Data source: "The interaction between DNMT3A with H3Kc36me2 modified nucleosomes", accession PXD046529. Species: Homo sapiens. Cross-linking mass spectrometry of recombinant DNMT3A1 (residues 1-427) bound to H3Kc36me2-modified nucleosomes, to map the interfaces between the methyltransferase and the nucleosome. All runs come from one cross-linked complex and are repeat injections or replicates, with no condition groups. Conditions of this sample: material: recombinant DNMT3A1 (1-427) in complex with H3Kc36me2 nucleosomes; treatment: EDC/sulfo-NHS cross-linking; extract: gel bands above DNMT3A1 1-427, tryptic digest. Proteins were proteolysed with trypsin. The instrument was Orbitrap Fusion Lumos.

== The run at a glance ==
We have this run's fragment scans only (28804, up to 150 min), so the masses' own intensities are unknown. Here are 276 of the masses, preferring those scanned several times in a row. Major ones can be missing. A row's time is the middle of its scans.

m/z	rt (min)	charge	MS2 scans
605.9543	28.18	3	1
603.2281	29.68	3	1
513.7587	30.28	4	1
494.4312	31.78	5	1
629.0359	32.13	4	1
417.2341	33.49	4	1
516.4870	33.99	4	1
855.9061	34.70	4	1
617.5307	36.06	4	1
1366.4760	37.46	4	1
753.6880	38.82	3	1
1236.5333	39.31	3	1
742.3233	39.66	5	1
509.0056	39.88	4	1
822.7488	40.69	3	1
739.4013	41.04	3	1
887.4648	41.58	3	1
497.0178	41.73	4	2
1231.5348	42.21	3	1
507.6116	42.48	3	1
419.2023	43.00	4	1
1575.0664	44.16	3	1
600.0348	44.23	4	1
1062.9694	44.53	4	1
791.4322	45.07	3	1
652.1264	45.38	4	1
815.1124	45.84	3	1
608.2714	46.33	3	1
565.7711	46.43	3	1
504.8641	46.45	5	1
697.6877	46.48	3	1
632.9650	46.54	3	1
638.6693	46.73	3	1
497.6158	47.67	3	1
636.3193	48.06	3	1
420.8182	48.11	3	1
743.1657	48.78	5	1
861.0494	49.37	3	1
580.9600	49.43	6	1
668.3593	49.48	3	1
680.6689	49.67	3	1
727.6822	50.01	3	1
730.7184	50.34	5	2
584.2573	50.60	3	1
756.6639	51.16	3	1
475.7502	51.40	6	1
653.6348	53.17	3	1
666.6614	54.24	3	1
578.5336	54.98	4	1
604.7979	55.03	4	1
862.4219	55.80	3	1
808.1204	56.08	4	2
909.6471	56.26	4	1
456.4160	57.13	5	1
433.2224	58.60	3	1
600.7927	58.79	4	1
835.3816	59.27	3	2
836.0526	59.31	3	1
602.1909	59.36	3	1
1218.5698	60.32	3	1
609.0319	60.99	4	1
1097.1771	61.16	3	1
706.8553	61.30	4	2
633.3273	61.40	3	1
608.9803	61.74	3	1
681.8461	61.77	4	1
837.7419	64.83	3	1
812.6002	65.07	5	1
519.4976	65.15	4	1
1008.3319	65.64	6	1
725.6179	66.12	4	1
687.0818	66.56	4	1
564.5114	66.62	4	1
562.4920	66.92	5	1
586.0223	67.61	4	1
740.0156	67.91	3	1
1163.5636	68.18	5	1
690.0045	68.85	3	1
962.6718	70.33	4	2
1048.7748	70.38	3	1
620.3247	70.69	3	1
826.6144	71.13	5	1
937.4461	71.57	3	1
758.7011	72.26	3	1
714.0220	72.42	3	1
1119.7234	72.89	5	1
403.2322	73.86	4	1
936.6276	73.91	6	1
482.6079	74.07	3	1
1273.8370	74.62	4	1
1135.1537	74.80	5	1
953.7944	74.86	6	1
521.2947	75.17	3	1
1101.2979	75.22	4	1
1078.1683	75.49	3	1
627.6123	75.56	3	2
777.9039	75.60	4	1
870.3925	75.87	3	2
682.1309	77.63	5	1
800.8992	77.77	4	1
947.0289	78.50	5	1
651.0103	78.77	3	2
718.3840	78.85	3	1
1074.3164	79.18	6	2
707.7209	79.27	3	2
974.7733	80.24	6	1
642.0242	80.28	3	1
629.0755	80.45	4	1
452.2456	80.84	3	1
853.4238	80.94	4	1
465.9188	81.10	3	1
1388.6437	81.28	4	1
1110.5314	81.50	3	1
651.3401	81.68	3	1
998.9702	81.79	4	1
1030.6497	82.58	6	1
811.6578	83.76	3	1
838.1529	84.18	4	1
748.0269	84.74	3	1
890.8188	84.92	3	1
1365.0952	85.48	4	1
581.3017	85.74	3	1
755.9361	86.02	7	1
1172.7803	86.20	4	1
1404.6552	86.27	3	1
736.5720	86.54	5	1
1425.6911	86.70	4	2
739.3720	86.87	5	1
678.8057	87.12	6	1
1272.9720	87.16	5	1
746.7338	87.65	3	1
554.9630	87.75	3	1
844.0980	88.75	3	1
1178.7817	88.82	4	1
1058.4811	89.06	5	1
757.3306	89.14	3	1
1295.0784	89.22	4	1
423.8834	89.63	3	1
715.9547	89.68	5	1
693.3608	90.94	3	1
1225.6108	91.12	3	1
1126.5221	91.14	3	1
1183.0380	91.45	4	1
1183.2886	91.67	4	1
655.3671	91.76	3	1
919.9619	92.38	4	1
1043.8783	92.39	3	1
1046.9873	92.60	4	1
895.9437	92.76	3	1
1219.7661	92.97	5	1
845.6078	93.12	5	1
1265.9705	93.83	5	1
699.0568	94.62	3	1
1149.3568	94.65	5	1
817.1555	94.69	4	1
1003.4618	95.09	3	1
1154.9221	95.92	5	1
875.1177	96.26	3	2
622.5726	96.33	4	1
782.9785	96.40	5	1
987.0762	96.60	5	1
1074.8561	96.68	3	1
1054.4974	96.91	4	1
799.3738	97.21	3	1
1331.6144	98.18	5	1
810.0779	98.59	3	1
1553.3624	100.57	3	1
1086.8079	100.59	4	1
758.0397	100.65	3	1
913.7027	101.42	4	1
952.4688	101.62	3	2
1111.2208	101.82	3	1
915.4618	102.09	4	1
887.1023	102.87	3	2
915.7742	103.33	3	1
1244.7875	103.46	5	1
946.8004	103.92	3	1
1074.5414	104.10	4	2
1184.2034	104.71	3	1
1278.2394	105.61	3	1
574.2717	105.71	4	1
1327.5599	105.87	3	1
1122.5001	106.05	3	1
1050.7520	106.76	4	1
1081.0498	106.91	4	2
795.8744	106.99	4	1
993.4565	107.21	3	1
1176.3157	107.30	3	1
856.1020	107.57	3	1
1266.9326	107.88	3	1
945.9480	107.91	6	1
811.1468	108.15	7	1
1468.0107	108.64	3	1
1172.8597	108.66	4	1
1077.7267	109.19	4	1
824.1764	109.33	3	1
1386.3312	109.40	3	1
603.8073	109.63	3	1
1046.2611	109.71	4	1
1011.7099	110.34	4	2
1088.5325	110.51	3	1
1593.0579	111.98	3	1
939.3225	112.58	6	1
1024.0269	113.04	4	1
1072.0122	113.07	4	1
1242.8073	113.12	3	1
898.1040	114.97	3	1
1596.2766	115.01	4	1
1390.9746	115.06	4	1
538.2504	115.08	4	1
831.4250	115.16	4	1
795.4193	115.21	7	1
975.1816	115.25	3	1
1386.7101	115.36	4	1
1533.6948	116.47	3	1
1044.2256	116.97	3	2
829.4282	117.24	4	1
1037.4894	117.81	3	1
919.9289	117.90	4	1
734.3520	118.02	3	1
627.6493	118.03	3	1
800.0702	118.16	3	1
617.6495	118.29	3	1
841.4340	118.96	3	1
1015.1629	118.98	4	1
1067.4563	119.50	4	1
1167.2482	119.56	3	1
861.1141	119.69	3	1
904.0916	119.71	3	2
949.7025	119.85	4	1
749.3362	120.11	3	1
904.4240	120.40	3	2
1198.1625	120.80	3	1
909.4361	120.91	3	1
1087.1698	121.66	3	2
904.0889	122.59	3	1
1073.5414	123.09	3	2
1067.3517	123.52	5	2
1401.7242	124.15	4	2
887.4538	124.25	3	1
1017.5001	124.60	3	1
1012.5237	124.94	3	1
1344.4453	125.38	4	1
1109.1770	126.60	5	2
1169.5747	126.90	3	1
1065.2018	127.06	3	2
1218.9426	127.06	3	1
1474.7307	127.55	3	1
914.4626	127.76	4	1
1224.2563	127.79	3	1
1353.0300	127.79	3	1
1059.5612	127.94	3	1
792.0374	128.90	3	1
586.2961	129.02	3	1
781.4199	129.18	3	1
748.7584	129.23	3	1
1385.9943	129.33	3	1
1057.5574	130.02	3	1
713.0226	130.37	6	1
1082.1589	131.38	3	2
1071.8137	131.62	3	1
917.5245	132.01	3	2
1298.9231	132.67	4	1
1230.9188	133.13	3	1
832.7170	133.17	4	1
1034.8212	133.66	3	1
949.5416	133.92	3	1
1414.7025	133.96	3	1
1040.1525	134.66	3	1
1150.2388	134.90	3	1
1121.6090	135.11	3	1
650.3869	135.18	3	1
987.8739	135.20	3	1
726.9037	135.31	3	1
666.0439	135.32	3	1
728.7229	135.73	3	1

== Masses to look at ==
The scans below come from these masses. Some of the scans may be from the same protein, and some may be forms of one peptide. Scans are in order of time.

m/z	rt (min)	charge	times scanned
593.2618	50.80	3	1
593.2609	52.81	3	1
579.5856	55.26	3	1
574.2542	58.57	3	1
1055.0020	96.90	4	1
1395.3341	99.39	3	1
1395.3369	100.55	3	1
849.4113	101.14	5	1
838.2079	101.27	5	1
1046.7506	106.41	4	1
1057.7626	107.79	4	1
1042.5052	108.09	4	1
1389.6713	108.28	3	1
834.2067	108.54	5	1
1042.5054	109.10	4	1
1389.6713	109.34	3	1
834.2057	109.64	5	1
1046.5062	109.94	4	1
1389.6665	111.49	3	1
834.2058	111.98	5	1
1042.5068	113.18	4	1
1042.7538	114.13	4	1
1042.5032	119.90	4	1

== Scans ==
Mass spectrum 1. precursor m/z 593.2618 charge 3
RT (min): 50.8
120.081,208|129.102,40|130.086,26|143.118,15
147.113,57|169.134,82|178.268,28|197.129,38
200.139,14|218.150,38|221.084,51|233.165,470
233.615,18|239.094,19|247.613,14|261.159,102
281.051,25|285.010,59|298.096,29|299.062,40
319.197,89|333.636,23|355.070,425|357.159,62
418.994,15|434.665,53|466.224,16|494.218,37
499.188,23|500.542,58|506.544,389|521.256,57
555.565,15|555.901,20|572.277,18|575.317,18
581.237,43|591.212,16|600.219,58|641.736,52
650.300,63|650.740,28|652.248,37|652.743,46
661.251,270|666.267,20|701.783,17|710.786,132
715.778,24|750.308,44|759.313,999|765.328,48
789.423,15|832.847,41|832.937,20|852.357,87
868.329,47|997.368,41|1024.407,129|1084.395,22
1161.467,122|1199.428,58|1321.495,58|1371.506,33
Sequence: LFPVC(+57.02)HD(+57.02)SDESDTAK, good, 90%
Source protein: DNA (cytosine-5)-methyltransferase 3A (DNMT3A, Q9Y6K1)
Peak assignments: immonium F = 120.081, y1-H2O = 129.102, y1-NH3 = 130.086, y1 = 147.113, int PV-CO = 169.134, int PV = 197.129, y2-H2O = 200.139, y2 = 218.150, a2 = 233.165, b2 = 261.159, int C(+57.02)H = 298.096, y3 = 319.197, int PVC(+57.02) = 357.159, int PVC(+57.02)H = 494.218, y13+++ = 506.544, y5 = 521.256, y14+++ = 555.565, y14+++ isotope = 555.901, y10++ = 581.237, y6 = 650.300, y11-H2O++ = 652.248, y11-NH3++ = 652.743, y11++ = 661.251, int PVC(+57.02)HD(+57.02) = 666.267, y12-H2O++ = 701.783, y12++ = 710.786, y13-H2O++ = 750.308, y13++ = 759.313, y7 = 765.328, y14++ = 832.847, y8 = 852.357, y9 = 1024.407, y10 = 1161.467, y11 = 1321.495

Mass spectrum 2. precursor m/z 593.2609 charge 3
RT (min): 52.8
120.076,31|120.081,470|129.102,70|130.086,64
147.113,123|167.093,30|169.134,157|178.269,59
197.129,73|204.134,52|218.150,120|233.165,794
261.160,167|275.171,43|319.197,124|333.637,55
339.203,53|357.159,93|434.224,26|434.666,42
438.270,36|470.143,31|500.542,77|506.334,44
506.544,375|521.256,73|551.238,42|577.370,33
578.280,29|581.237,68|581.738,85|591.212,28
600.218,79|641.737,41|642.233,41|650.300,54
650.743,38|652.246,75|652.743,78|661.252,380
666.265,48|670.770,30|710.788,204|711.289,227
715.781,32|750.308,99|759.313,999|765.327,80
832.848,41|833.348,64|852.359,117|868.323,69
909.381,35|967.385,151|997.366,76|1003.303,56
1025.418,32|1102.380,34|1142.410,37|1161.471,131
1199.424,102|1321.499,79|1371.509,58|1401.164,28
The same precursor as scan 1, but 2 min later. A modification may sit on another residue here, which would move the fragments between the two sites. Recurring here: scan 1's y10, y10++, y11, y11++, y12++, y13++, y13+++ and y14++.
Sequence: LFPVC(+57.02)H(+57.02)DSDESDTAK, good, 90%
Source protein: DNA (cytosine-5)-methyltransferase 3A (DNMT3A, Q9Y6K1)
Peak assignments: immonium F = 120.081, y1-H2O = 129.102, y1-NH3 = 130.086, y1 = 147.113, int PV-CO = 169.134, int PV = 197.129, y2 = 218.150, a2 = 233.165, b2 = 261.160, y3 = 319.197, int PVC(+57.02) = 357.159, y4 = 434.224, int C(+57.02)H(+57.02)D = 470.143, y13+++ = 506.544, y5 = 521.256, int PVC(+57.02)H(+57.02) = 551.238, y10++ = 581.237, y10++ isotope = 581.738, y6 = 650.300, y11-H2O++ = 652.246, y11-NH3++ = 652.743, y11++ = 661.252, int PVC(+57.02)H(+57.02)D = 666.265, y12++ = 710.788, y12++ isotope = 711.289, y13-H2O++ = 750.308, y13++ = 759.313, y7 = 765.327, y14++ = 832.848, y14++ isotope = 833.348, y8 = 852.359, y9 = 967.385, y10 = 1161.471, y11 = 1321.499

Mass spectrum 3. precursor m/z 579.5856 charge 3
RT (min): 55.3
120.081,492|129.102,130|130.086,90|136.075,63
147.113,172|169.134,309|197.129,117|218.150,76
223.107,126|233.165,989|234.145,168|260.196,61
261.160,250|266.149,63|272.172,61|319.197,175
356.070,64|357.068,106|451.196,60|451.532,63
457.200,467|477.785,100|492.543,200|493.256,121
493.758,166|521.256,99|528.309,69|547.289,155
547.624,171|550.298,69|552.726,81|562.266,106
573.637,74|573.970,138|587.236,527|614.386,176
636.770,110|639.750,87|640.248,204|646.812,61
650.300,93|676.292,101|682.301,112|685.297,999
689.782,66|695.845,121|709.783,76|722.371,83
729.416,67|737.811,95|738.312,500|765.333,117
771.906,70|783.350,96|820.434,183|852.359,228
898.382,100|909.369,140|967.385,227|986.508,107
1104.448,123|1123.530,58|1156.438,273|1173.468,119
Compared with scan 2, the neutral mass is about 41.03 Da lighter. Recurring here: scan 2's y1, y2, y3, y5, y6, y7, y8 and y9.
Sequence: LFP(+15.99)VC(+57.02)HDSDESDTAK, fair, 75%
Source protein: DNA (cytosine-5)-methyltransferase 3A (DNMT3A, Q9Y6K1), if the peptide is right
Peak assignments: immonium F = 120.081, y1-H2O = 129.102, y1-NH3 = 130.086, y1 = 147.113, y2 = 218.150, a2 = 233.165, b2 = 261.160, y3 = 319.197, y5 = 521.256, y10++ = 552.726, y6 = 650.300, b12++ = 709.783, y7 = 765.333, y8 = 852.359, y9 = 967.385, y10 = 1104.448

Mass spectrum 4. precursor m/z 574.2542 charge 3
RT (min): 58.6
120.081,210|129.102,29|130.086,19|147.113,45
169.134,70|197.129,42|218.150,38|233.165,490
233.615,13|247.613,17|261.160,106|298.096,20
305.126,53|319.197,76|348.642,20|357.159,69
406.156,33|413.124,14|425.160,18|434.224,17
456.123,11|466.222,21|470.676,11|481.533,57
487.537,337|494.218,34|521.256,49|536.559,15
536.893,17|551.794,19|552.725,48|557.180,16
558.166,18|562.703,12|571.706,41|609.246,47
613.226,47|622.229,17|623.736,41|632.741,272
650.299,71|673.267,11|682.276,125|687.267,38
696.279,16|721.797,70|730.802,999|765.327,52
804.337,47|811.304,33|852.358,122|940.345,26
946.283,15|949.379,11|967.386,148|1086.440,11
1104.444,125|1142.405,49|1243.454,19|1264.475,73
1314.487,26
Against scan 2, this peptide measures about 57.02 Da lighter. The peaks in common include scan 2's y2, y3, y4, y5, y6, y7, y8 and y9. Shifted by that mass, divided by the ion's charge: that scan's y10 to 1104.444, y10++ to 552.725, y11 to 1264.475, y11++ to 632.741, y12++ to 682.276.
Sequence: LFPVC(+57.02)HDSDESDTAK, firm, 99%
Source protein: DNA (cytosine-5)-methyltransferase 3A (DNMT3A, Q9Y6K1)
Peak assignments: immonium F = 120.081, y1-H2O = 129.102, y1-NH3 = 130.086, y1 = 147.113, int PV-CO = 169.134, int PV = 197.129, y2 = 218.150, a2 = 233.165, b2 = 261.160, int C(+57.02)H = 298.096, y3 = 319.197, int PVC(+57.02) = 357.159, int C(+57.02)HD = 413.124, y4 = 434.224, y13+++ = 487.537, int PVC(+57.02)H = 494.218, y5 = 521.256, y14+++ = 536.559, y14+++ isotope = 536.893, y10++ = 552.725, int PVC(+57.02)HD = 609.246, y11-H2O++ = 623.736, y11++ = 632.741, y6 = 650.299, y12-H2O++ = 673.267, y12++ = 682.276, int PVC(+57.02)HDS = 696.279, y13-H2O++ = 721.797, y13++ = 730.802, y7 = 765.327, y14++ = 804.337, y8 = 852.358, y9-H2O = 949.379, y9 = 967.386, y10-H2O = 1086.440, y10 = 1104.444, y11 = 1264.475

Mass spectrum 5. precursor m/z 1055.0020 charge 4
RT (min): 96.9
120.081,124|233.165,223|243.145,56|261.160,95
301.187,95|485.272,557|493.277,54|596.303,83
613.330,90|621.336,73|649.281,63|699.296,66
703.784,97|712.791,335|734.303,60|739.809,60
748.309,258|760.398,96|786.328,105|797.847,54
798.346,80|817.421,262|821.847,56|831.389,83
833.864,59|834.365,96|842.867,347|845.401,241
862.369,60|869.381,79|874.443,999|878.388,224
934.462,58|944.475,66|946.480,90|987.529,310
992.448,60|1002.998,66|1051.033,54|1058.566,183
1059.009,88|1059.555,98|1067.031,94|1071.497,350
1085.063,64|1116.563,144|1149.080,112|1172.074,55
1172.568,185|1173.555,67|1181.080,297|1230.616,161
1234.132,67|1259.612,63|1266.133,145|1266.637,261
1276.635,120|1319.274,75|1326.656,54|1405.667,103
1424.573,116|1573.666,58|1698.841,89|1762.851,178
Sequence: LFPVC(+57.02)HDSDESDTAKAVEVQNKPMIEW(+31.99)ALGGFQPSGPK, tentative, 40%
Source protein: DNA (cytosine-5)-methyltransferase 3A (DNMT3A, Q9Y6K1), if the peptide is right
Peak assignments: immonium F = 120.081, a2 = 233.165, int NK = 243.145, b2 = 261.160, y3 = 301.187, y5 = 485.272, y6-NH3 = 596.303, y6 = 613.330, y7 = 760.398, y8 = 817.421, b15-H2O++ = 842.867, y9 = 874.443, b16-H2O++ = 878.388, y10 = 987.529, b18-H2O++ = 992.448, y11 = 1058.566, y12-NH3 = 1259.612, y12 = 1276.635, y13 = 1405.667

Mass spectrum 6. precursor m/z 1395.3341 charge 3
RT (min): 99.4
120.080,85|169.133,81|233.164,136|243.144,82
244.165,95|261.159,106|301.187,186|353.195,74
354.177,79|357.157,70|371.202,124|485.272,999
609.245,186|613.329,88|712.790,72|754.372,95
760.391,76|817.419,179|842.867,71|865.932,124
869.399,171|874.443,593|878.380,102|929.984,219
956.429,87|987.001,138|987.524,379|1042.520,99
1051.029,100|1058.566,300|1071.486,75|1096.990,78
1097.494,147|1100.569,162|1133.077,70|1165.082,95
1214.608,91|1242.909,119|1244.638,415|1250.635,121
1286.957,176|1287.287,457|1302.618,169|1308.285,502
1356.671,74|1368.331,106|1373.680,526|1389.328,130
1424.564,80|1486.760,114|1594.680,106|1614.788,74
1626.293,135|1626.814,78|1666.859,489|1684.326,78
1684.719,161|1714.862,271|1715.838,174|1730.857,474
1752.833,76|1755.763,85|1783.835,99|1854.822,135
Sequence: no reliable match

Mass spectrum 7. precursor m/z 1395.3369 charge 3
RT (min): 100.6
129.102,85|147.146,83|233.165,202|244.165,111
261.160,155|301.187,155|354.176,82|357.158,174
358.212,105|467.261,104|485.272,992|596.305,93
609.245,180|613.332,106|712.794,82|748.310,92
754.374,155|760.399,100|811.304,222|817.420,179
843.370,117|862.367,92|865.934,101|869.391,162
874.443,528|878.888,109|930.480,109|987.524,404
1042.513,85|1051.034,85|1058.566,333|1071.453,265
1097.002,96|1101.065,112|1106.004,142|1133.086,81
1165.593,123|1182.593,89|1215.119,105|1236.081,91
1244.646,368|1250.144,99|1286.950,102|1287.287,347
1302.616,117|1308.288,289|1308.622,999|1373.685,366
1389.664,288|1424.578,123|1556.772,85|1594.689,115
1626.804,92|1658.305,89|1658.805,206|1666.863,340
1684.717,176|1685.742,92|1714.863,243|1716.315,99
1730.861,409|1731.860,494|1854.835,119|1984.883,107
Sequence: no confident match

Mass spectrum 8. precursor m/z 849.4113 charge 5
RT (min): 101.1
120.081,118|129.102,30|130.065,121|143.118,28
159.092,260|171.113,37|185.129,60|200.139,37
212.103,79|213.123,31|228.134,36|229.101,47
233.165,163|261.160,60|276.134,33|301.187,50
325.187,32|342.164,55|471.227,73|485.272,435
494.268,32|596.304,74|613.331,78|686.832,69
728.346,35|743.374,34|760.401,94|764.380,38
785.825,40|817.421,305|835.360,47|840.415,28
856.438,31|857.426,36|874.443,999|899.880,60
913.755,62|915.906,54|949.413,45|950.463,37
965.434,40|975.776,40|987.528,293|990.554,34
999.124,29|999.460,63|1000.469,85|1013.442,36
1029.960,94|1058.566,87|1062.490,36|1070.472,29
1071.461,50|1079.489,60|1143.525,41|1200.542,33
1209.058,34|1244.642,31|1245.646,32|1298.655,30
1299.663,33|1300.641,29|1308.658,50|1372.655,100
Sequence: LFPVC(+57.02)HDSDESDTAK(+42.01)AVEVQNKPM(+15.99)IEWALGGFQPSGPK, speculative, 20% / LFPVC(+57.02)HDSDESDTAKAVEVQNK(+42.01)PM(+15.99)IEWALGGFQPSGPK, speculative, 10%
Positional isomers that this scan does not fully resolve.
Source protein: DNA (cytosine-5)-methyltransferase 3A (DNMT3A, Q9Y6K1), if the peptide is right
Peak assignments (first sequence): immonium F = 120.081, y1-H2O = 129.102, immonium K(ac) = 143.118, immonium W = 159.092, int AV = 171.113, int AL = 185.129, int VQ-CO = 200.139, int VQ = 228.134, a2 = 233.165, b2 = 261.160, int FQ = 276.134, y3 = 301.187, y5 = 485.272, y10++ = 494.268, y6-NH3 = 596.304, y6 = 613.331, y7-NH3 = 743.374, y7 = 760.401, y8 = 817.421, y9-H2O = 856.438, y9 = 874.443, b16-NH3++ = 899.880, b17-NH3++ = 949.413, y10 = 987.528, b26+++ = 1000.469, b18-H2O++ = 1013.442, y11 = 1058.566, b27+++ = 1062.490, b9 = 1071.461, y12 = 1244.642, y12 isotope = 1245.646

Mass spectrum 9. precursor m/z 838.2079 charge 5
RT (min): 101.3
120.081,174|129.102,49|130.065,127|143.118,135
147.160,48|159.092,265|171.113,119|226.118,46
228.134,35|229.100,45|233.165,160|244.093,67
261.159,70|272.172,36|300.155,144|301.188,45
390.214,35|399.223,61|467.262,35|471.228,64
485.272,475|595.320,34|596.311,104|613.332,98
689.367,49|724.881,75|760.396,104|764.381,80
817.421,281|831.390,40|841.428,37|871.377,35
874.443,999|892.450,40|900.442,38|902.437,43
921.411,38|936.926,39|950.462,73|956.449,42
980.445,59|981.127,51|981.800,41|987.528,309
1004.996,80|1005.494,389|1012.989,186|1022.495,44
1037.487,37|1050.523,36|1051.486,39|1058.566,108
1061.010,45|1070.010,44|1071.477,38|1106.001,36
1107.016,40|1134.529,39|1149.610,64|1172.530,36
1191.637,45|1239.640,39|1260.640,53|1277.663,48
Sequence: LFPVC(+57.02)HDSDESDTAKAVEVQNKPMIEWALGGFQPSGPK as its M+2 isotope, fair, 80% / LFPVC(+57.02)HDSDESDTAKAVEVQN(+0.98)KPMIEWALGGFQPSGPK as its M+1 isotope, speculative, 5%
Either deamidation, or the instrument picked a heavier isotope.
Source protein: DNA (cytosine-5)-methyltransferase 3A (DNMT3A, Q9Y6K1)
Peak assignments (first sequence): immonium F = 120.081, y1-H2O = 129.102, int AV-CO = 143.118, immonium W = 159.092, int AV = 171.113, int QP = 226.118, int VQ = 228.134, int PM = 229.100, a2 = 233.165, b2 = 261.159, int AVE = 300.155, y3 = 301.188, int AVEV = 399.223, y5-H2O = 467.262, int PMIE = 471.228, y5 = 485.272, y6-H2O = 595.320, y6-NH3 = 596.311, y6 = 613.332, y7 = 760.396, y8 = 817.421, y9 = 874.443, b17++ = 936.926, b26+++ = 981.127, y10 = 987.528, y11 = 1058.566, b20-H2O++ = 1106.001

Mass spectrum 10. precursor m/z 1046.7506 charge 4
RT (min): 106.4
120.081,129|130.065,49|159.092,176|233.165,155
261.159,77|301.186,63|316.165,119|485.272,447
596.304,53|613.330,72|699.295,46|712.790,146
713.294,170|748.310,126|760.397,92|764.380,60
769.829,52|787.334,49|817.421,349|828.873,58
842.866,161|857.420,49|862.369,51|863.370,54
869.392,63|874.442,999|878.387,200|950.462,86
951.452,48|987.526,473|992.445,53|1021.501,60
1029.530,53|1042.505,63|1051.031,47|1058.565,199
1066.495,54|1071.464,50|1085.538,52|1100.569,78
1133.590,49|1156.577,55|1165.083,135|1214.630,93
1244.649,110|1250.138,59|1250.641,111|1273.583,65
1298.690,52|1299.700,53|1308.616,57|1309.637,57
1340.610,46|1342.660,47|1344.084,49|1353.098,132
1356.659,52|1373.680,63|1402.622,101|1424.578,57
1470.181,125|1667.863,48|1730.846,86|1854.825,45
Sequence: unidentified

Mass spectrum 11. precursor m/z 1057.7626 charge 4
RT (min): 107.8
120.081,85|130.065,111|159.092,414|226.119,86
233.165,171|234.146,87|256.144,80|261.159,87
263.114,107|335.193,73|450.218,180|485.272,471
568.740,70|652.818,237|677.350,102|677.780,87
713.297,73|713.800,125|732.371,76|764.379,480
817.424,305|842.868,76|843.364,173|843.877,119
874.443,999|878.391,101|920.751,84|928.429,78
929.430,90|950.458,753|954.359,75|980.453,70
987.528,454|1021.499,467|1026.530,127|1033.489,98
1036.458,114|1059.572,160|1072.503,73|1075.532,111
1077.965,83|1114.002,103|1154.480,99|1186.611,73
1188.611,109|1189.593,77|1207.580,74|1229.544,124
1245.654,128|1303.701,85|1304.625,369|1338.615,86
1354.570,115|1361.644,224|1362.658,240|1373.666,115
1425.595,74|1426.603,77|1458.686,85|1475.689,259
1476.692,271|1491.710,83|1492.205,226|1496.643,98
Sequence: LFPVC(+57.02)HDSDESDTAK(+42.01)AVEVQNKPMIEWALGGFQPSGPK as its M+1 isotope, tentative, 40% / LFPVC(+57.02)HDSDESDTAKAVEVQNK(+42.01)PMIEWALGGFQPSGPK as its M+1 isotope, speculative, 20%
Positional isomers that this scan does not fully resolve.
Source protein: DNA (cytosine-5)-methyltransferase 3A (DNMT3A, Q9Y6K1), if the peptide is right
Peak assignments (first sequence): immonium F = 120.081, immonium W = 159.092, a2 = 233.165, b2 = 261.159, y5 = 485.272, y8 = 817.424, y9 = 874.443, y10 = 987.528, y13 = 1373.666, b26++ = 1492.205

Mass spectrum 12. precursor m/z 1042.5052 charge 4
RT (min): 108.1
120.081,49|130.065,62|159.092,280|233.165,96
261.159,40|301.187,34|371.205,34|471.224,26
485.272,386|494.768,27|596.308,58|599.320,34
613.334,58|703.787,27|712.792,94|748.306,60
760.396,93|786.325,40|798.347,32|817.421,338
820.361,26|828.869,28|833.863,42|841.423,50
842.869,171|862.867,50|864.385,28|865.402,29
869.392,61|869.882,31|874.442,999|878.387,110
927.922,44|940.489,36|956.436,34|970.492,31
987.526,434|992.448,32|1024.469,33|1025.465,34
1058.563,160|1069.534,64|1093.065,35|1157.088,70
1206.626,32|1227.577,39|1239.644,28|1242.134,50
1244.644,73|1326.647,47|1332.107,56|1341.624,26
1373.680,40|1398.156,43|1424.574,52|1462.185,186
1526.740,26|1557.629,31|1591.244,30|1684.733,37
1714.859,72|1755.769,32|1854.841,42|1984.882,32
Sequence: LFPVC(+57.02)HDSDE(-18.01)SDTAKAVEVQNKPMIEWALGGFQPSGPK, speculative, 10% / LFPVC(+57.02)HDSD(-18.01)ESDTAKAVEVQNKPMIEWALGGFQPSGPK, speculative, 5% / LFPVC(+57.02)HDSDESD(-18.01)TAKAVEVQNKPMIEWALGGFQPSGPK, speculative, 5% / LFPVC(+57.02)HDSDES(-18.01)DTAKAVEVQNKPMIEWALGGFQPSGPK, speculative, 5%
Positional isomers that this scan does not fully resolve.
Source protein: DNA (cytosine-5)-methyltransferase 3A (DNMT3A, Q9Y6K1), if the peptide is right
Peak assignments (first sequence): immonium F = 120.081, immonium W = 159.092, a2 = 233.165, b2 = 261.159, y3 = 301.187, int QNK = 371.205, int PMIE = 471.224, y5 = 485.272, y6-NH3 = 596.308, y6 = 613.334, y7 = 760.396, y8 = 817.421, b15-H2O++ = 833.863, b15++ = 842.869, b7 = 869.392, b16-NH3++ = 869.882, y9 = 874.442, b16++ = 878.387, b17++ = 927.922, b8 = 956.436, y10-NH3 = 970.492, y10 = 987.526, b18++ = 992.448, y11 = 1058.563, y21++ = 1157.088, y22++ = 1206.626, y23++ = 1242.134, y12 = 1244.644, b24-H2O++ = 1332.107, y13 = 1373.680, b26++ = 1462.185, b15 = 1684.733, y16 = 1714.859, b16 = 1755.769, b17 = 1854.841

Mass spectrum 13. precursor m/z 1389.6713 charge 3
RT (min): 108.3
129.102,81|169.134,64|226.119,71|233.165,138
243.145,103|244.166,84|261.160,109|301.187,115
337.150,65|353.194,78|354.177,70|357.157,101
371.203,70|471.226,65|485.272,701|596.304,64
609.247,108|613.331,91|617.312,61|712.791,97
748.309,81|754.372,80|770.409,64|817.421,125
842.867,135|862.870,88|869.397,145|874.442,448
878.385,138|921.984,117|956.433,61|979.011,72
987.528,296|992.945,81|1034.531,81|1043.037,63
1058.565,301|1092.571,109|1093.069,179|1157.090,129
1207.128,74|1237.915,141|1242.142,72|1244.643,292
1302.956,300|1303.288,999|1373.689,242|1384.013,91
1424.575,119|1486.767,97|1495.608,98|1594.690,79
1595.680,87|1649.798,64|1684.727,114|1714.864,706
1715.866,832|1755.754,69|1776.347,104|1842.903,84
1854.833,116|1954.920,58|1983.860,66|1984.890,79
Sequence: LFPVC(+57.02)HDSDE(-18.01)SDTAKAVEVQNKPMIEWALGGFQPSGPK, speculative, 20% / LFPVC(+57.02)HDSD(-18.01)ESDTAKAVEVQNKPMIEWALGGFQPSGPK, speculative, 15% / LFPVC(+57.02)HDSDESD(-18.01)TAKAVEVQNKPMIEWALGGFQPSGPK, speculative, 15% / LFPVC(+57.02)HDSDES(-18.01)DTAKAVEVQNKPMIEWALGGFQPSGPK, speculative, 15%
Positional isomers that this scan does not fully resolve.
Source protein: DNA (cytosine-5)-methyltransferase 3A (DNMT3A, Q9Y6K1), if the peptide is right
Peak assignments (first sequence): y1-H2O = 129.102, int QP = 226.119, a2 = 233.165, int NK = 243.145, y2 = 244.166, b2 = 261.160, y3 = 301.187, int PVC(+57.02) = 357.157, int QNK = 371.203, int PMIE = 471.226, y5 = 485.272, y6-NH3 = 596.304, int PVC(+57.02)HD = 609.247, y6 = 613.331, b5 = 617.312, b6 = 754.372, y8 = 817.421, b15++ = 842.867, b7 = 869.397, y9 = 874.442, b16++ = 878.385, y17++ = 921.984, b8 = 956.433, y18++ = 979.011, y10 = 987.528, y19++ = 1043.037, y11 = 1058.565, y20++ = 1092.571, y20++ isotope = 1093.069, y21++ = 1157.090, y23++ = 1242.142, y12 = 1244.643, y36+++ = 1302.956, y36+++ isotope = 1303.288, y13 = 1373.689, y14 = 1486.767, y31++ = 1649.798, b15 = 1684.727, y16 = 1714.864, y16 isotope = 1715.866, b16 = 1755.754, b17 = 1854.833, b18 = 1983.860

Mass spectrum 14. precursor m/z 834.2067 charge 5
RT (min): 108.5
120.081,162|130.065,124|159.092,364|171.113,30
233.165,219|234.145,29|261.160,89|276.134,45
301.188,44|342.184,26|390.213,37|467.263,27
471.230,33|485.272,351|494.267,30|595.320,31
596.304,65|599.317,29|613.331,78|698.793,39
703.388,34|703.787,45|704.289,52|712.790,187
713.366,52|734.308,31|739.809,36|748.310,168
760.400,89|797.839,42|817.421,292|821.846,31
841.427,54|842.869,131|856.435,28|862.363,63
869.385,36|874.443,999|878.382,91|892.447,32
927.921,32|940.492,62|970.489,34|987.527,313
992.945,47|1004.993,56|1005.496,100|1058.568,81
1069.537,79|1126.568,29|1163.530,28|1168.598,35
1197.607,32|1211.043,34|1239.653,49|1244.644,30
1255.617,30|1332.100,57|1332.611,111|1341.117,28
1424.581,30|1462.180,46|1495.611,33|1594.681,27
Sequence: LFPVC(+57.02)HDSDE(-18.01)SDTAKAVEVQNKPMIEWALGGFQPSGPK, speculative, 5% / LFPVC(+57.02)HDSD(-18.01)ESDTAKAVEVQNKPMIEWALGGFQPSGPK, speculative, 5% / LFPVC(+57.02)HDSDESD(-18.01)TAKAVEVQNKPMIEWALGGFQPSGPK, speculative, 5% / LFPVC(+57.02)HDS(-18.01)DESDTAKAVEVQNKPMIEWALGGFQPSGPK, speculative, 5%
Positional isomers that this scan does not fully resolve.
Source protein: DNA (cytosine-5)-methyltransferase 3A (DNMT3A, Q9Y6K1), if the peptide is right
Peak assignments (first sequence): immonium F = 120.081, immonium W = 159.092, int AV = 171.113, a2 = 233.165, b2 = 261.160, int FQ = 276.134, y3 = 301.188, int PMI = 342.184, y5-H2O = 467.263, int PMIE = 471.230, y5 = 485.272, y10++ = 494.267, y6-H2O = 595.320, y6-NH3 = 596.304, y6 = 613.331, y7 = 760.400, y8 = 817.421, b15++ = 842.869, y9-H2O = 856.435, y9 = 874.443, b16++ = 878.382, b17++ = 927.921, y10 = 987.527, y11 = 1058.568, y12 = 1244.644, b24-NH3++ = 1332.611, b24++ = 1341.117, b26++ = 1462.180

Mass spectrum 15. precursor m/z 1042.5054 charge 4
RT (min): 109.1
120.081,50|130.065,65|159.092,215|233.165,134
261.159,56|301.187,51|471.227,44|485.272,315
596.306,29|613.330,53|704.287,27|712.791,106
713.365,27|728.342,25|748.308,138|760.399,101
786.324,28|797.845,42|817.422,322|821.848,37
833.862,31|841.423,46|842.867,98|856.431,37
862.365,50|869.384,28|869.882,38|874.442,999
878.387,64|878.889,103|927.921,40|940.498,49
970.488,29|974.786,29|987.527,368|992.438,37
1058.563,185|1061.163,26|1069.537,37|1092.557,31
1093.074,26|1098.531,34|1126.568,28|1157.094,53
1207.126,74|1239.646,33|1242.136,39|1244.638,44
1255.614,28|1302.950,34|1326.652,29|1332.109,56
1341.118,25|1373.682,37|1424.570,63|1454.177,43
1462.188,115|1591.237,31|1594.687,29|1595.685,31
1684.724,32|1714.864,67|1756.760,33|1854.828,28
Sequence: LFPVC(+57.02)HDSDE(-18.01)SDTAKAVEVQNKPMIEWALGGFQPSGPK, speculative, 5% / LFPVC(+57.02)HDSD(-18.01)ESDTAKAVEVQNKPMIEWALGGFQPSGPK, speculative, 5% / LFPVC(+57.02)HDSDESD(-18.01)TAKAVEVQNKPMIEWALGGFQPSGPK, speculative, 5% / LFPVC(+57.02)HDS(-18.01)DESDTAKAVEVQNKPMIEWALGGFQPSGPK, speculative, 5%
Positional isomers that this scan does not fully resolve.
Source protein: DNA (cytosine-5)-methyltransferase 3A (DNMT3A, Q9Y6K1), if the peptide is right
Peak assignments (first sequence): immonium F = 120.081, immonium W = 159.092, a2 = 233.165, b2 = 261.159, y3 = 301.187, int PMIE = 471.227, y5 = 485.272, y6-NH3 = 596.306, y6 = 613.330, int PMIEWA = 728.342, y7 = 760.399, y8 = 817.422, b15-H2O++ = 833.862, b15++ = 842.867, y9-H2O = 856.431, y9 = 874.442, b16++ = 878.387, b16++ isotope = 878.889, b17++ = 927.921, y10 = 987.527, b18++ = 992.438, y11 = 1058.563, y20++ = 1092.557, b29+++ = 1098.531, y21++ = 1157.094, y23++ = 1242.136, y12 = 1244.638, y36+++ = 1302.950, b24-H2O++ = 1332.109, b24++ = 1341.118, y13 = 1373.682, b26++ = 1462.188, b15 = 1684.724, y16 = 1714.864, b17 = 1854.828

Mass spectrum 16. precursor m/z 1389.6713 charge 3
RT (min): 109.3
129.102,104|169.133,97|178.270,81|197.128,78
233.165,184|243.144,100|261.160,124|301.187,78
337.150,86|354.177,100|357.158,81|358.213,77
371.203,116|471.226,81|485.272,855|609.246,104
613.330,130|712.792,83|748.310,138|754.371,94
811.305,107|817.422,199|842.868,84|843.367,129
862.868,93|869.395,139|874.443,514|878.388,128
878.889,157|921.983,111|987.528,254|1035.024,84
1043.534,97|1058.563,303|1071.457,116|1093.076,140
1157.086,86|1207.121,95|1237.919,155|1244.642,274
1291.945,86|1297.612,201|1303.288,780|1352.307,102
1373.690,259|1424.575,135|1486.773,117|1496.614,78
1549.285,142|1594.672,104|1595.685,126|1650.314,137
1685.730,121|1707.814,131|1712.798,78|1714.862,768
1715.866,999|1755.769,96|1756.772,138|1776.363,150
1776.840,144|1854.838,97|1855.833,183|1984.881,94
Sequence: LFPVC(+57.02)HDSDE(-18.01)SDTAKAVEVQNKPMIEWALGGFQPSGPK, speculative, 25% / LFPVC(+57.02)HDSDESD(-18.01)TAKAVEVQNKPMIEWALGGFQPSGPK, speculative, 20% / LFPVC(+57.02)HDSDES(-18.01)DTAKAVEVQNKPMIEWALGGFQPSGPK, speculative, 20% / LFPVC(+57.02)HDSDESDT(-18.01)AKAVEVQNKPMIEWALGGFQPSGPK, speculative, 15%
Positional isomers that this scan does not fully resolve.
Source protein: DNA (cytosine-5)-methyltransferase 3A (DNMT3A, Q9Y6K1)
Peak assignments (first sequence): y1-H2O = 129.102, int PV-CO = 169.133, int PV = 197.128, a2 = 233.165, int NK = 243.144, b2 = 261.160, y3 = 301.187, int PVC(+57.02) = 357.158, b3 = 358.213, int QNK = 371.203, int PMIE = 471.226, y5 = 485.272, int PVC(+57.02)HD = 609.246, y6 = 613.330, b6 = 754.371, y8 = 817.422, b15++ = 842.868, b15++ isotope = 843.367, b7 = 869.395, y9 = 874.443, b16++ = 878.388, b16++ isotope = 878.889, y17++ = 921.983, y10 = 987.528, y11 = 1058.563, b9 = 1071.457, y21++ = 1157.086, y12 = 1244.642, y13 = 1373.690, y14 = 1486.773, y16 = 1714.862, y16 isotope = 1715.866, b16 = 1755.769, b16 isotope = 1756.772, b17 = 1854.838, b17 isotope = 1855.833

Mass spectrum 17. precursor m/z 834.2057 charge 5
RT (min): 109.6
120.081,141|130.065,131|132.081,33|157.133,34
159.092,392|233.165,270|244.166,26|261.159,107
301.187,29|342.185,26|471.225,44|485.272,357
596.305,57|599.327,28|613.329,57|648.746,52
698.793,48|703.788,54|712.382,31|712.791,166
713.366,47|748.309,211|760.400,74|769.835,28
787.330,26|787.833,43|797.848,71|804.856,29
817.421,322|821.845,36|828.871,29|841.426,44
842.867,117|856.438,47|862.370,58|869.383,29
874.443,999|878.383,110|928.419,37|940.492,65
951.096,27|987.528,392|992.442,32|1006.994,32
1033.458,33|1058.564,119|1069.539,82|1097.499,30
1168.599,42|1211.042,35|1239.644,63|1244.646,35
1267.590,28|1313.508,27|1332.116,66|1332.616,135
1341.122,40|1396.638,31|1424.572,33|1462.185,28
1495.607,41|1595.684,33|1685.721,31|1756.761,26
Sequence: LFPVC(+57.02)HDSDE(-18.01)SDTAKAVEVQNKPMIEWALGGFQPSGPK, speculative, 5% / LFPVC(+57.02)HDSDESD(-18.01)TAKAVEVQNKPMIEWALGGFQPSGPK, speculative, 5% / LFPVC(+57.02)HDSD(-18.01)ESDTAKAVEVQNKPMIEWALGGFQPSGPK, speculative, 5% / LFPVC(+57.02)HDS(-18.01)DESDTAKAVEVQNKPMIEWALGGFQPSGPK, speculative, 5%
Positional isomers that this scan does not fully resolve.
Source protein: DNA (cytosine-5)-methyltransferase 3A (DNMT3A, Q9Y6K1), if the peptide is right
Peak assignments (first sequence): immonium F = 120.081, immonium W = 159.092, a2 = 233.165, y2 = 244.166, b2 = 261.159, y3 = 301.187, int PMI = 342.185, int PMIE = 471.225, y5 = 485.272, y6-NH3 = 596.305, y6 = 613.329, y7 = 760.400, y8 = 817.421, b15++ = 842.867, y9-H2O = 856.438, y9 = 874.443, b16++ = 878.383, y10 = 987.528, b18++ = 992.442, b19-NH3++ = 1033.458, y11 = 1058.564, b20-NH3++ = 1097.499, y12 = 1244.646, b24-H2O++ = 1332.116, b24-NH3++ = 1332.616, b24++ = 1341.122, b26++ = 1462.185

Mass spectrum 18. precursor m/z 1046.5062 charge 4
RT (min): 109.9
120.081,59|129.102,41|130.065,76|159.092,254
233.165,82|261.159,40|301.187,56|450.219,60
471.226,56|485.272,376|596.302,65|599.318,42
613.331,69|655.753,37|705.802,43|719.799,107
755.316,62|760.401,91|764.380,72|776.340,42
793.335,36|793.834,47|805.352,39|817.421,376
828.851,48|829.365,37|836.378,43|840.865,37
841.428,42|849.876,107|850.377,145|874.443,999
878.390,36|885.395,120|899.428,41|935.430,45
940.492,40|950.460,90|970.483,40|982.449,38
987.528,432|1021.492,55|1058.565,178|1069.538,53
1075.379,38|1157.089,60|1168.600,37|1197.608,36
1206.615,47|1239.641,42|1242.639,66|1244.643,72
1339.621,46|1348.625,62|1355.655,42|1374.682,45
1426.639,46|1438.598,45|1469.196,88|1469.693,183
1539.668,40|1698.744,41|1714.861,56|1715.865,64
Sequence: unidentified

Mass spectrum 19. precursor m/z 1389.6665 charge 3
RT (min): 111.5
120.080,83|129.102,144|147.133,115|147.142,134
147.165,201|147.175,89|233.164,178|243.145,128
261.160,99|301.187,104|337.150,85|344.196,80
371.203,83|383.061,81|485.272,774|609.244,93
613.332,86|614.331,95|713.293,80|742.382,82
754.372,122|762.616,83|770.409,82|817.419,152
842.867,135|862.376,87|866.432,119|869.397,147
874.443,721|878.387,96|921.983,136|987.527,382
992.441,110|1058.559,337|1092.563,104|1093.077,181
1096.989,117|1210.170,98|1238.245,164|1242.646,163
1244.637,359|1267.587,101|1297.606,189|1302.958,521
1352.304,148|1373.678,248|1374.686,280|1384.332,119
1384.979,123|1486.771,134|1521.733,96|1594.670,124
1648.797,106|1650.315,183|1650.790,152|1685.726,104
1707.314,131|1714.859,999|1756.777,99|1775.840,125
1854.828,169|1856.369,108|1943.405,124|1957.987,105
Sequence: LFPVC(+57.02)HDSDE(-18.01)SDTAKAVEVQNKPMIEWALGGFQPSGPK, speculative, 15% / LFPVC(+57.02)HDSDESD(-18.01)TAKAVEVQNKPMIEWALGGFQPSGPK, speculative, 15% / LFPVC(+57.02)HDSD(-18.01)ESDTAKAVEVQNKPMIEWALGGFQPSGPK, speculative, 15% / LFPVC(+57.02)HDS(-18.01)DESDTAKAVEVQNKPMIEWALGGFQPSGPK, speculative, 15%
Positional isomers that this scan does not fully resolve.
Source protein: DNA (cytosine-5)-methyltransferase 3A (DNMT3A, Q9Y6K1), if the peptide is right
Peak assignments (first sequence): immonium F = 120.080, y1-H2O = 129.102, a2 = 233.164, b2-H2O = 243.145, b2 = 261.160, y3 = 301.187, int FPV = 344.196, int QNK = 371.203, y5 = 485.272, int PVC(+57.02)HD = 609.244, y6 = 613.332, y7-H2O = 742.382, b6 = 754.372, y8 = 817.419, b15++ = 842.867, b7 = 869.397, y9 = 874.443, b16++ = 878.387, y17++ = 921.983, y10 = 987.527, b18++ = 992.441, y11 = 1058.559, y20++ = 1092.563, b20-H2O++ = 1096.989, y12 = 1244.637, y36+++ = 1302.958, y13 = 1373.678, y13 isotope = 1374.686, y14 = 1486.771, y32++ = 1707.314, y16 = 1714.859, y33++ = 1775.840, b17 = 1854.828

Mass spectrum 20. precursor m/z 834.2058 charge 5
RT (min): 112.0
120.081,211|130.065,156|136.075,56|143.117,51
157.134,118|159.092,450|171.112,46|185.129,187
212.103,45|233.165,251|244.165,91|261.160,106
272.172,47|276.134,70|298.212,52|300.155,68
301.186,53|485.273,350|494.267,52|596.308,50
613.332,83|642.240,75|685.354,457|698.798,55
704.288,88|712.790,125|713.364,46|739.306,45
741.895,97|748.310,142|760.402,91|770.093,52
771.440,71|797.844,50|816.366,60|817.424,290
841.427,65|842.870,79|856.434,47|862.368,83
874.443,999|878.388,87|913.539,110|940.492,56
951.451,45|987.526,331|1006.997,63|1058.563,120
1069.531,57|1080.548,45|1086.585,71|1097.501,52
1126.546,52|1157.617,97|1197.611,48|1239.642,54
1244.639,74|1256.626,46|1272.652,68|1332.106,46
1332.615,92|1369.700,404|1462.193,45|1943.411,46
Sequence: no reliable match

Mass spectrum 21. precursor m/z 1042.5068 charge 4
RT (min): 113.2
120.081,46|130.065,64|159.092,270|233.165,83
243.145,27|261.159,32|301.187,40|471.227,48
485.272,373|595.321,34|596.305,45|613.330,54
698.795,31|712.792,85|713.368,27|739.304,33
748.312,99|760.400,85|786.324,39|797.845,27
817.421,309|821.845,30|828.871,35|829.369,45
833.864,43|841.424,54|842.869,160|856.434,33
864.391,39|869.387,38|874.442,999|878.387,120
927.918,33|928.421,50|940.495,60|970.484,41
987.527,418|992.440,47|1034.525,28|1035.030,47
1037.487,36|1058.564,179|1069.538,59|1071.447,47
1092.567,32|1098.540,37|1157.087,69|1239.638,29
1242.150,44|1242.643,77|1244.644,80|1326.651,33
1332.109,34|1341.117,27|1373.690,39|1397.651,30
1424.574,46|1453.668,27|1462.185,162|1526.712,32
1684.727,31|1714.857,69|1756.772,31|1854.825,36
Sequence: LFPVC(+57.02)HDSDE(-18.01)SDTAKAVEVQNKPMIEWALGGFQPSGPK, speculative, 25% / LFPVC(+57.02)HDSDESD(-18.01)TAKAVEVQNKPMIEWALGGFQPSGPK, speculative, 20% / LFPVC(+57.02)HDSDES(-18.01)DTAKAVEVQNKPMIEWALGGFQPSGPK, speculative, 20% / LFPVC(+57.02)HDSDESDT(-18.01)AKAVEVQNKPMIEWALGGFQPSGPK, speculative, 15%
Positional isomers that this scan does not fully resolve.
Source protein: DNA (cytosine-5)-methyltransferase 3A (DNMT3A, Q9Y6K1), if the peptide is right
Peak assignments (first sequence): immonium F = 120.081, immonium W = 159.092, a2 = 233.165, int NK = 243.145, b2 = 261.159, y3 = 301.187, int PMIE = 471.227, y5 = 485.272, y6-H2O = 595.321, y6-NH3 = 596.305, y6 = 613.330, y7 = 760.400, y8 = 817.421, b15-H2O++ = 833.864, b15++ = 842.869, y9-H2O = 856.434, y9 = 874.442, b16++ = 878.387, b17++ = 927.918, b17++ isotope = 928.421, y10 = 987.527, b18++ = 992.440, y19-NH3++ = 1034.525, y19-NH3++ isotope = 1035.030, y11 = 1058.564, b9 = 1071.447, y20++ = 1092.567, y21++ = 1157.087, y23++ = 1242.150, y23++ isotope = 1242.643, y12 = 1244.644, b24-H2O++ = 1332.109, b24++ = 1341.117, y13 = 1373.690, b25++ = 1397.651, b26-NH3++ = 1453.668, b26++ = 1462.185, b15 = 1684.727, y16 = 1714.857, b17 = 1854.825

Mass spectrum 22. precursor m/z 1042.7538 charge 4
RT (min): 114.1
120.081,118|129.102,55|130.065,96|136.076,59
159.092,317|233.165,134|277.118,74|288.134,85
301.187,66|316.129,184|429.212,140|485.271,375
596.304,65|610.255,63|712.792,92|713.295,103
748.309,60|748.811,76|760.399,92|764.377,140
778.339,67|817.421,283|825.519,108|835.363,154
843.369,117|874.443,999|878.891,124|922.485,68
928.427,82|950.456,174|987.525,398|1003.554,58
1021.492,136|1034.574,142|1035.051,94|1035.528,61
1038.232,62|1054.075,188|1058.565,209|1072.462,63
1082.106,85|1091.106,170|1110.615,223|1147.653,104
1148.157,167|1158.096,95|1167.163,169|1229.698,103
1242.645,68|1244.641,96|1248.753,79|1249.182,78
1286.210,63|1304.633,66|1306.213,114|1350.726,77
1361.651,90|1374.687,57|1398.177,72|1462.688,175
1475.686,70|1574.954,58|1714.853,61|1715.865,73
Sequence: unidentified

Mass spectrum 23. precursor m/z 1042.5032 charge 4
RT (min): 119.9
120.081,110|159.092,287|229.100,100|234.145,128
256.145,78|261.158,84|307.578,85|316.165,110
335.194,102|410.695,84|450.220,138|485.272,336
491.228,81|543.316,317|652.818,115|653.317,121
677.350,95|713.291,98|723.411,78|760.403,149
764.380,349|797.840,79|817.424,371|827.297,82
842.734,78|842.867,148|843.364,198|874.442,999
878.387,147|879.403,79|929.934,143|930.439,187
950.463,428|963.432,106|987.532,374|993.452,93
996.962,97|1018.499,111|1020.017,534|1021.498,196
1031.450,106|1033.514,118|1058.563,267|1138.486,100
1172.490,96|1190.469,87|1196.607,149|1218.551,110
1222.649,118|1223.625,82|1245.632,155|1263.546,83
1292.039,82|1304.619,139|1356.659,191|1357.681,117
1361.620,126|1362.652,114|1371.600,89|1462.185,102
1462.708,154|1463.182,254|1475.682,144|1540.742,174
Sequence: no confident match

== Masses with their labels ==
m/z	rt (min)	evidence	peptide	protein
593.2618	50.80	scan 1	LFPVC(+57.02)HD(+57.02)SDESDTAK	DNMT3A
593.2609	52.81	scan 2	LFPVC(+57.02)H(+57.02)DSDESDTAK	DNMT3A
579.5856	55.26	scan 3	LFP(+15.99)VC(+57.02)HDSDESDTAK (uncertain)	DNMT3A, if the peptide is right
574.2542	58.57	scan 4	LFPVC(+57.02)HDSDESDTAK	DNMT3A
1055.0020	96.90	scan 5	LFPVC(+57.02)HDSDESDTAKAVEVQNKPMIEW(+31.99)ALGGFQPSGPK (only a guess)	DNMT3A, if the peptide is right
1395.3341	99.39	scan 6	unknown	-
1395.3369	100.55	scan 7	unknown	-
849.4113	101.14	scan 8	LFPVC(+57.02)HDSDESDTAK(+42.01)AVEVQNKPM(+15.99)IEWALGGFQPSGPK (only a guess)	DNMT3A, if the peptide is right
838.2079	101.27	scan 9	LFPVC(+57.02)HDSDESDTAKAVEVQNKPMIEWALGGFQPSGPK as its M+2 isotope (uncertain)	DNMT3A
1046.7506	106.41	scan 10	unknown	-
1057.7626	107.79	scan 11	LFPVC(+57.02)HDSDESDTAK(+42.01)AVEVQNKPMIEWALGGFQPSGPK as its M+1 isotope (only a guess)	DNMT3A, if the peptide is right
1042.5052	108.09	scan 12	LFPVC(+57.02)HDSDE(-18.01)SDTAKAVEVQNKPMIEWALGGFQPSGPK (only a guess)	DNMT3A, if the peptide is right
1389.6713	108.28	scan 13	LFPVC(+57.02)HDSDE(-18.01)SDTAKAVEVQNKPMIEWALGGFQPSGPK (only a guess)	DNMT3A, if the peptide is right
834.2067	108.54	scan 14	LFPVC(+57.02)HDSDE(-18.01)SDTAKAVEVQNKPMIEWALGGFQPSGPK (only a guess)	DNMT3A, if the peptide is right
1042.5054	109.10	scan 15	LFPVC(+57.02)HDSDE(-18.01)SDTAKAVEVQNKPMIEWALGGFQPSGPK (only a guess)	DNMT3A, if the peptide is right
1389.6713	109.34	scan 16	LFPVC(+57.02)HDSDE(-18.01)SDTAKAVEVQNKPMIEWALGGFQPSGPK (site uncertain)	DNMT3A
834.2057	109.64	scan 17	LFPVC(+57.02)HDSDE(-18.01)SDTAKAVEVQNKPMIEWALGGFQPSGPK (only a guess)	DNMT3A, if the peptide is right
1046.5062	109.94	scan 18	unknown	-
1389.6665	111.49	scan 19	LFPVC(+57.02)HDSDE(-18.01)SDTAKAVEVQNKPMIEWALGGFQPSGPK (only a guess)	DNMT3A, if the peptide is right
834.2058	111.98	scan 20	unknown	-
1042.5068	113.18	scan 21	LFPVC(+57.02)HDSDE(-18.01)SDTAKAVEVQNKPMIEWALGGFQPSGPK (only a guess)	DNMT3A, if the peptide is right
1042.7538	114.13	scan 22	unknown	-
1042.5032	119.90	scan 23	unknown	-

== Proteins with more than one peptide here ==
- Scans 1, 2, 4, 9 and 16: 2 peptides of DNA (cytosine-5)-methyltransferase 3A (DNMT3A, Q9Y6K1). These scans cover residues 383-420 of its 912 residues. Scans 3, 5, 8, 11, 12, 13, 14, 15, 17, 19 and 21 may belong here too.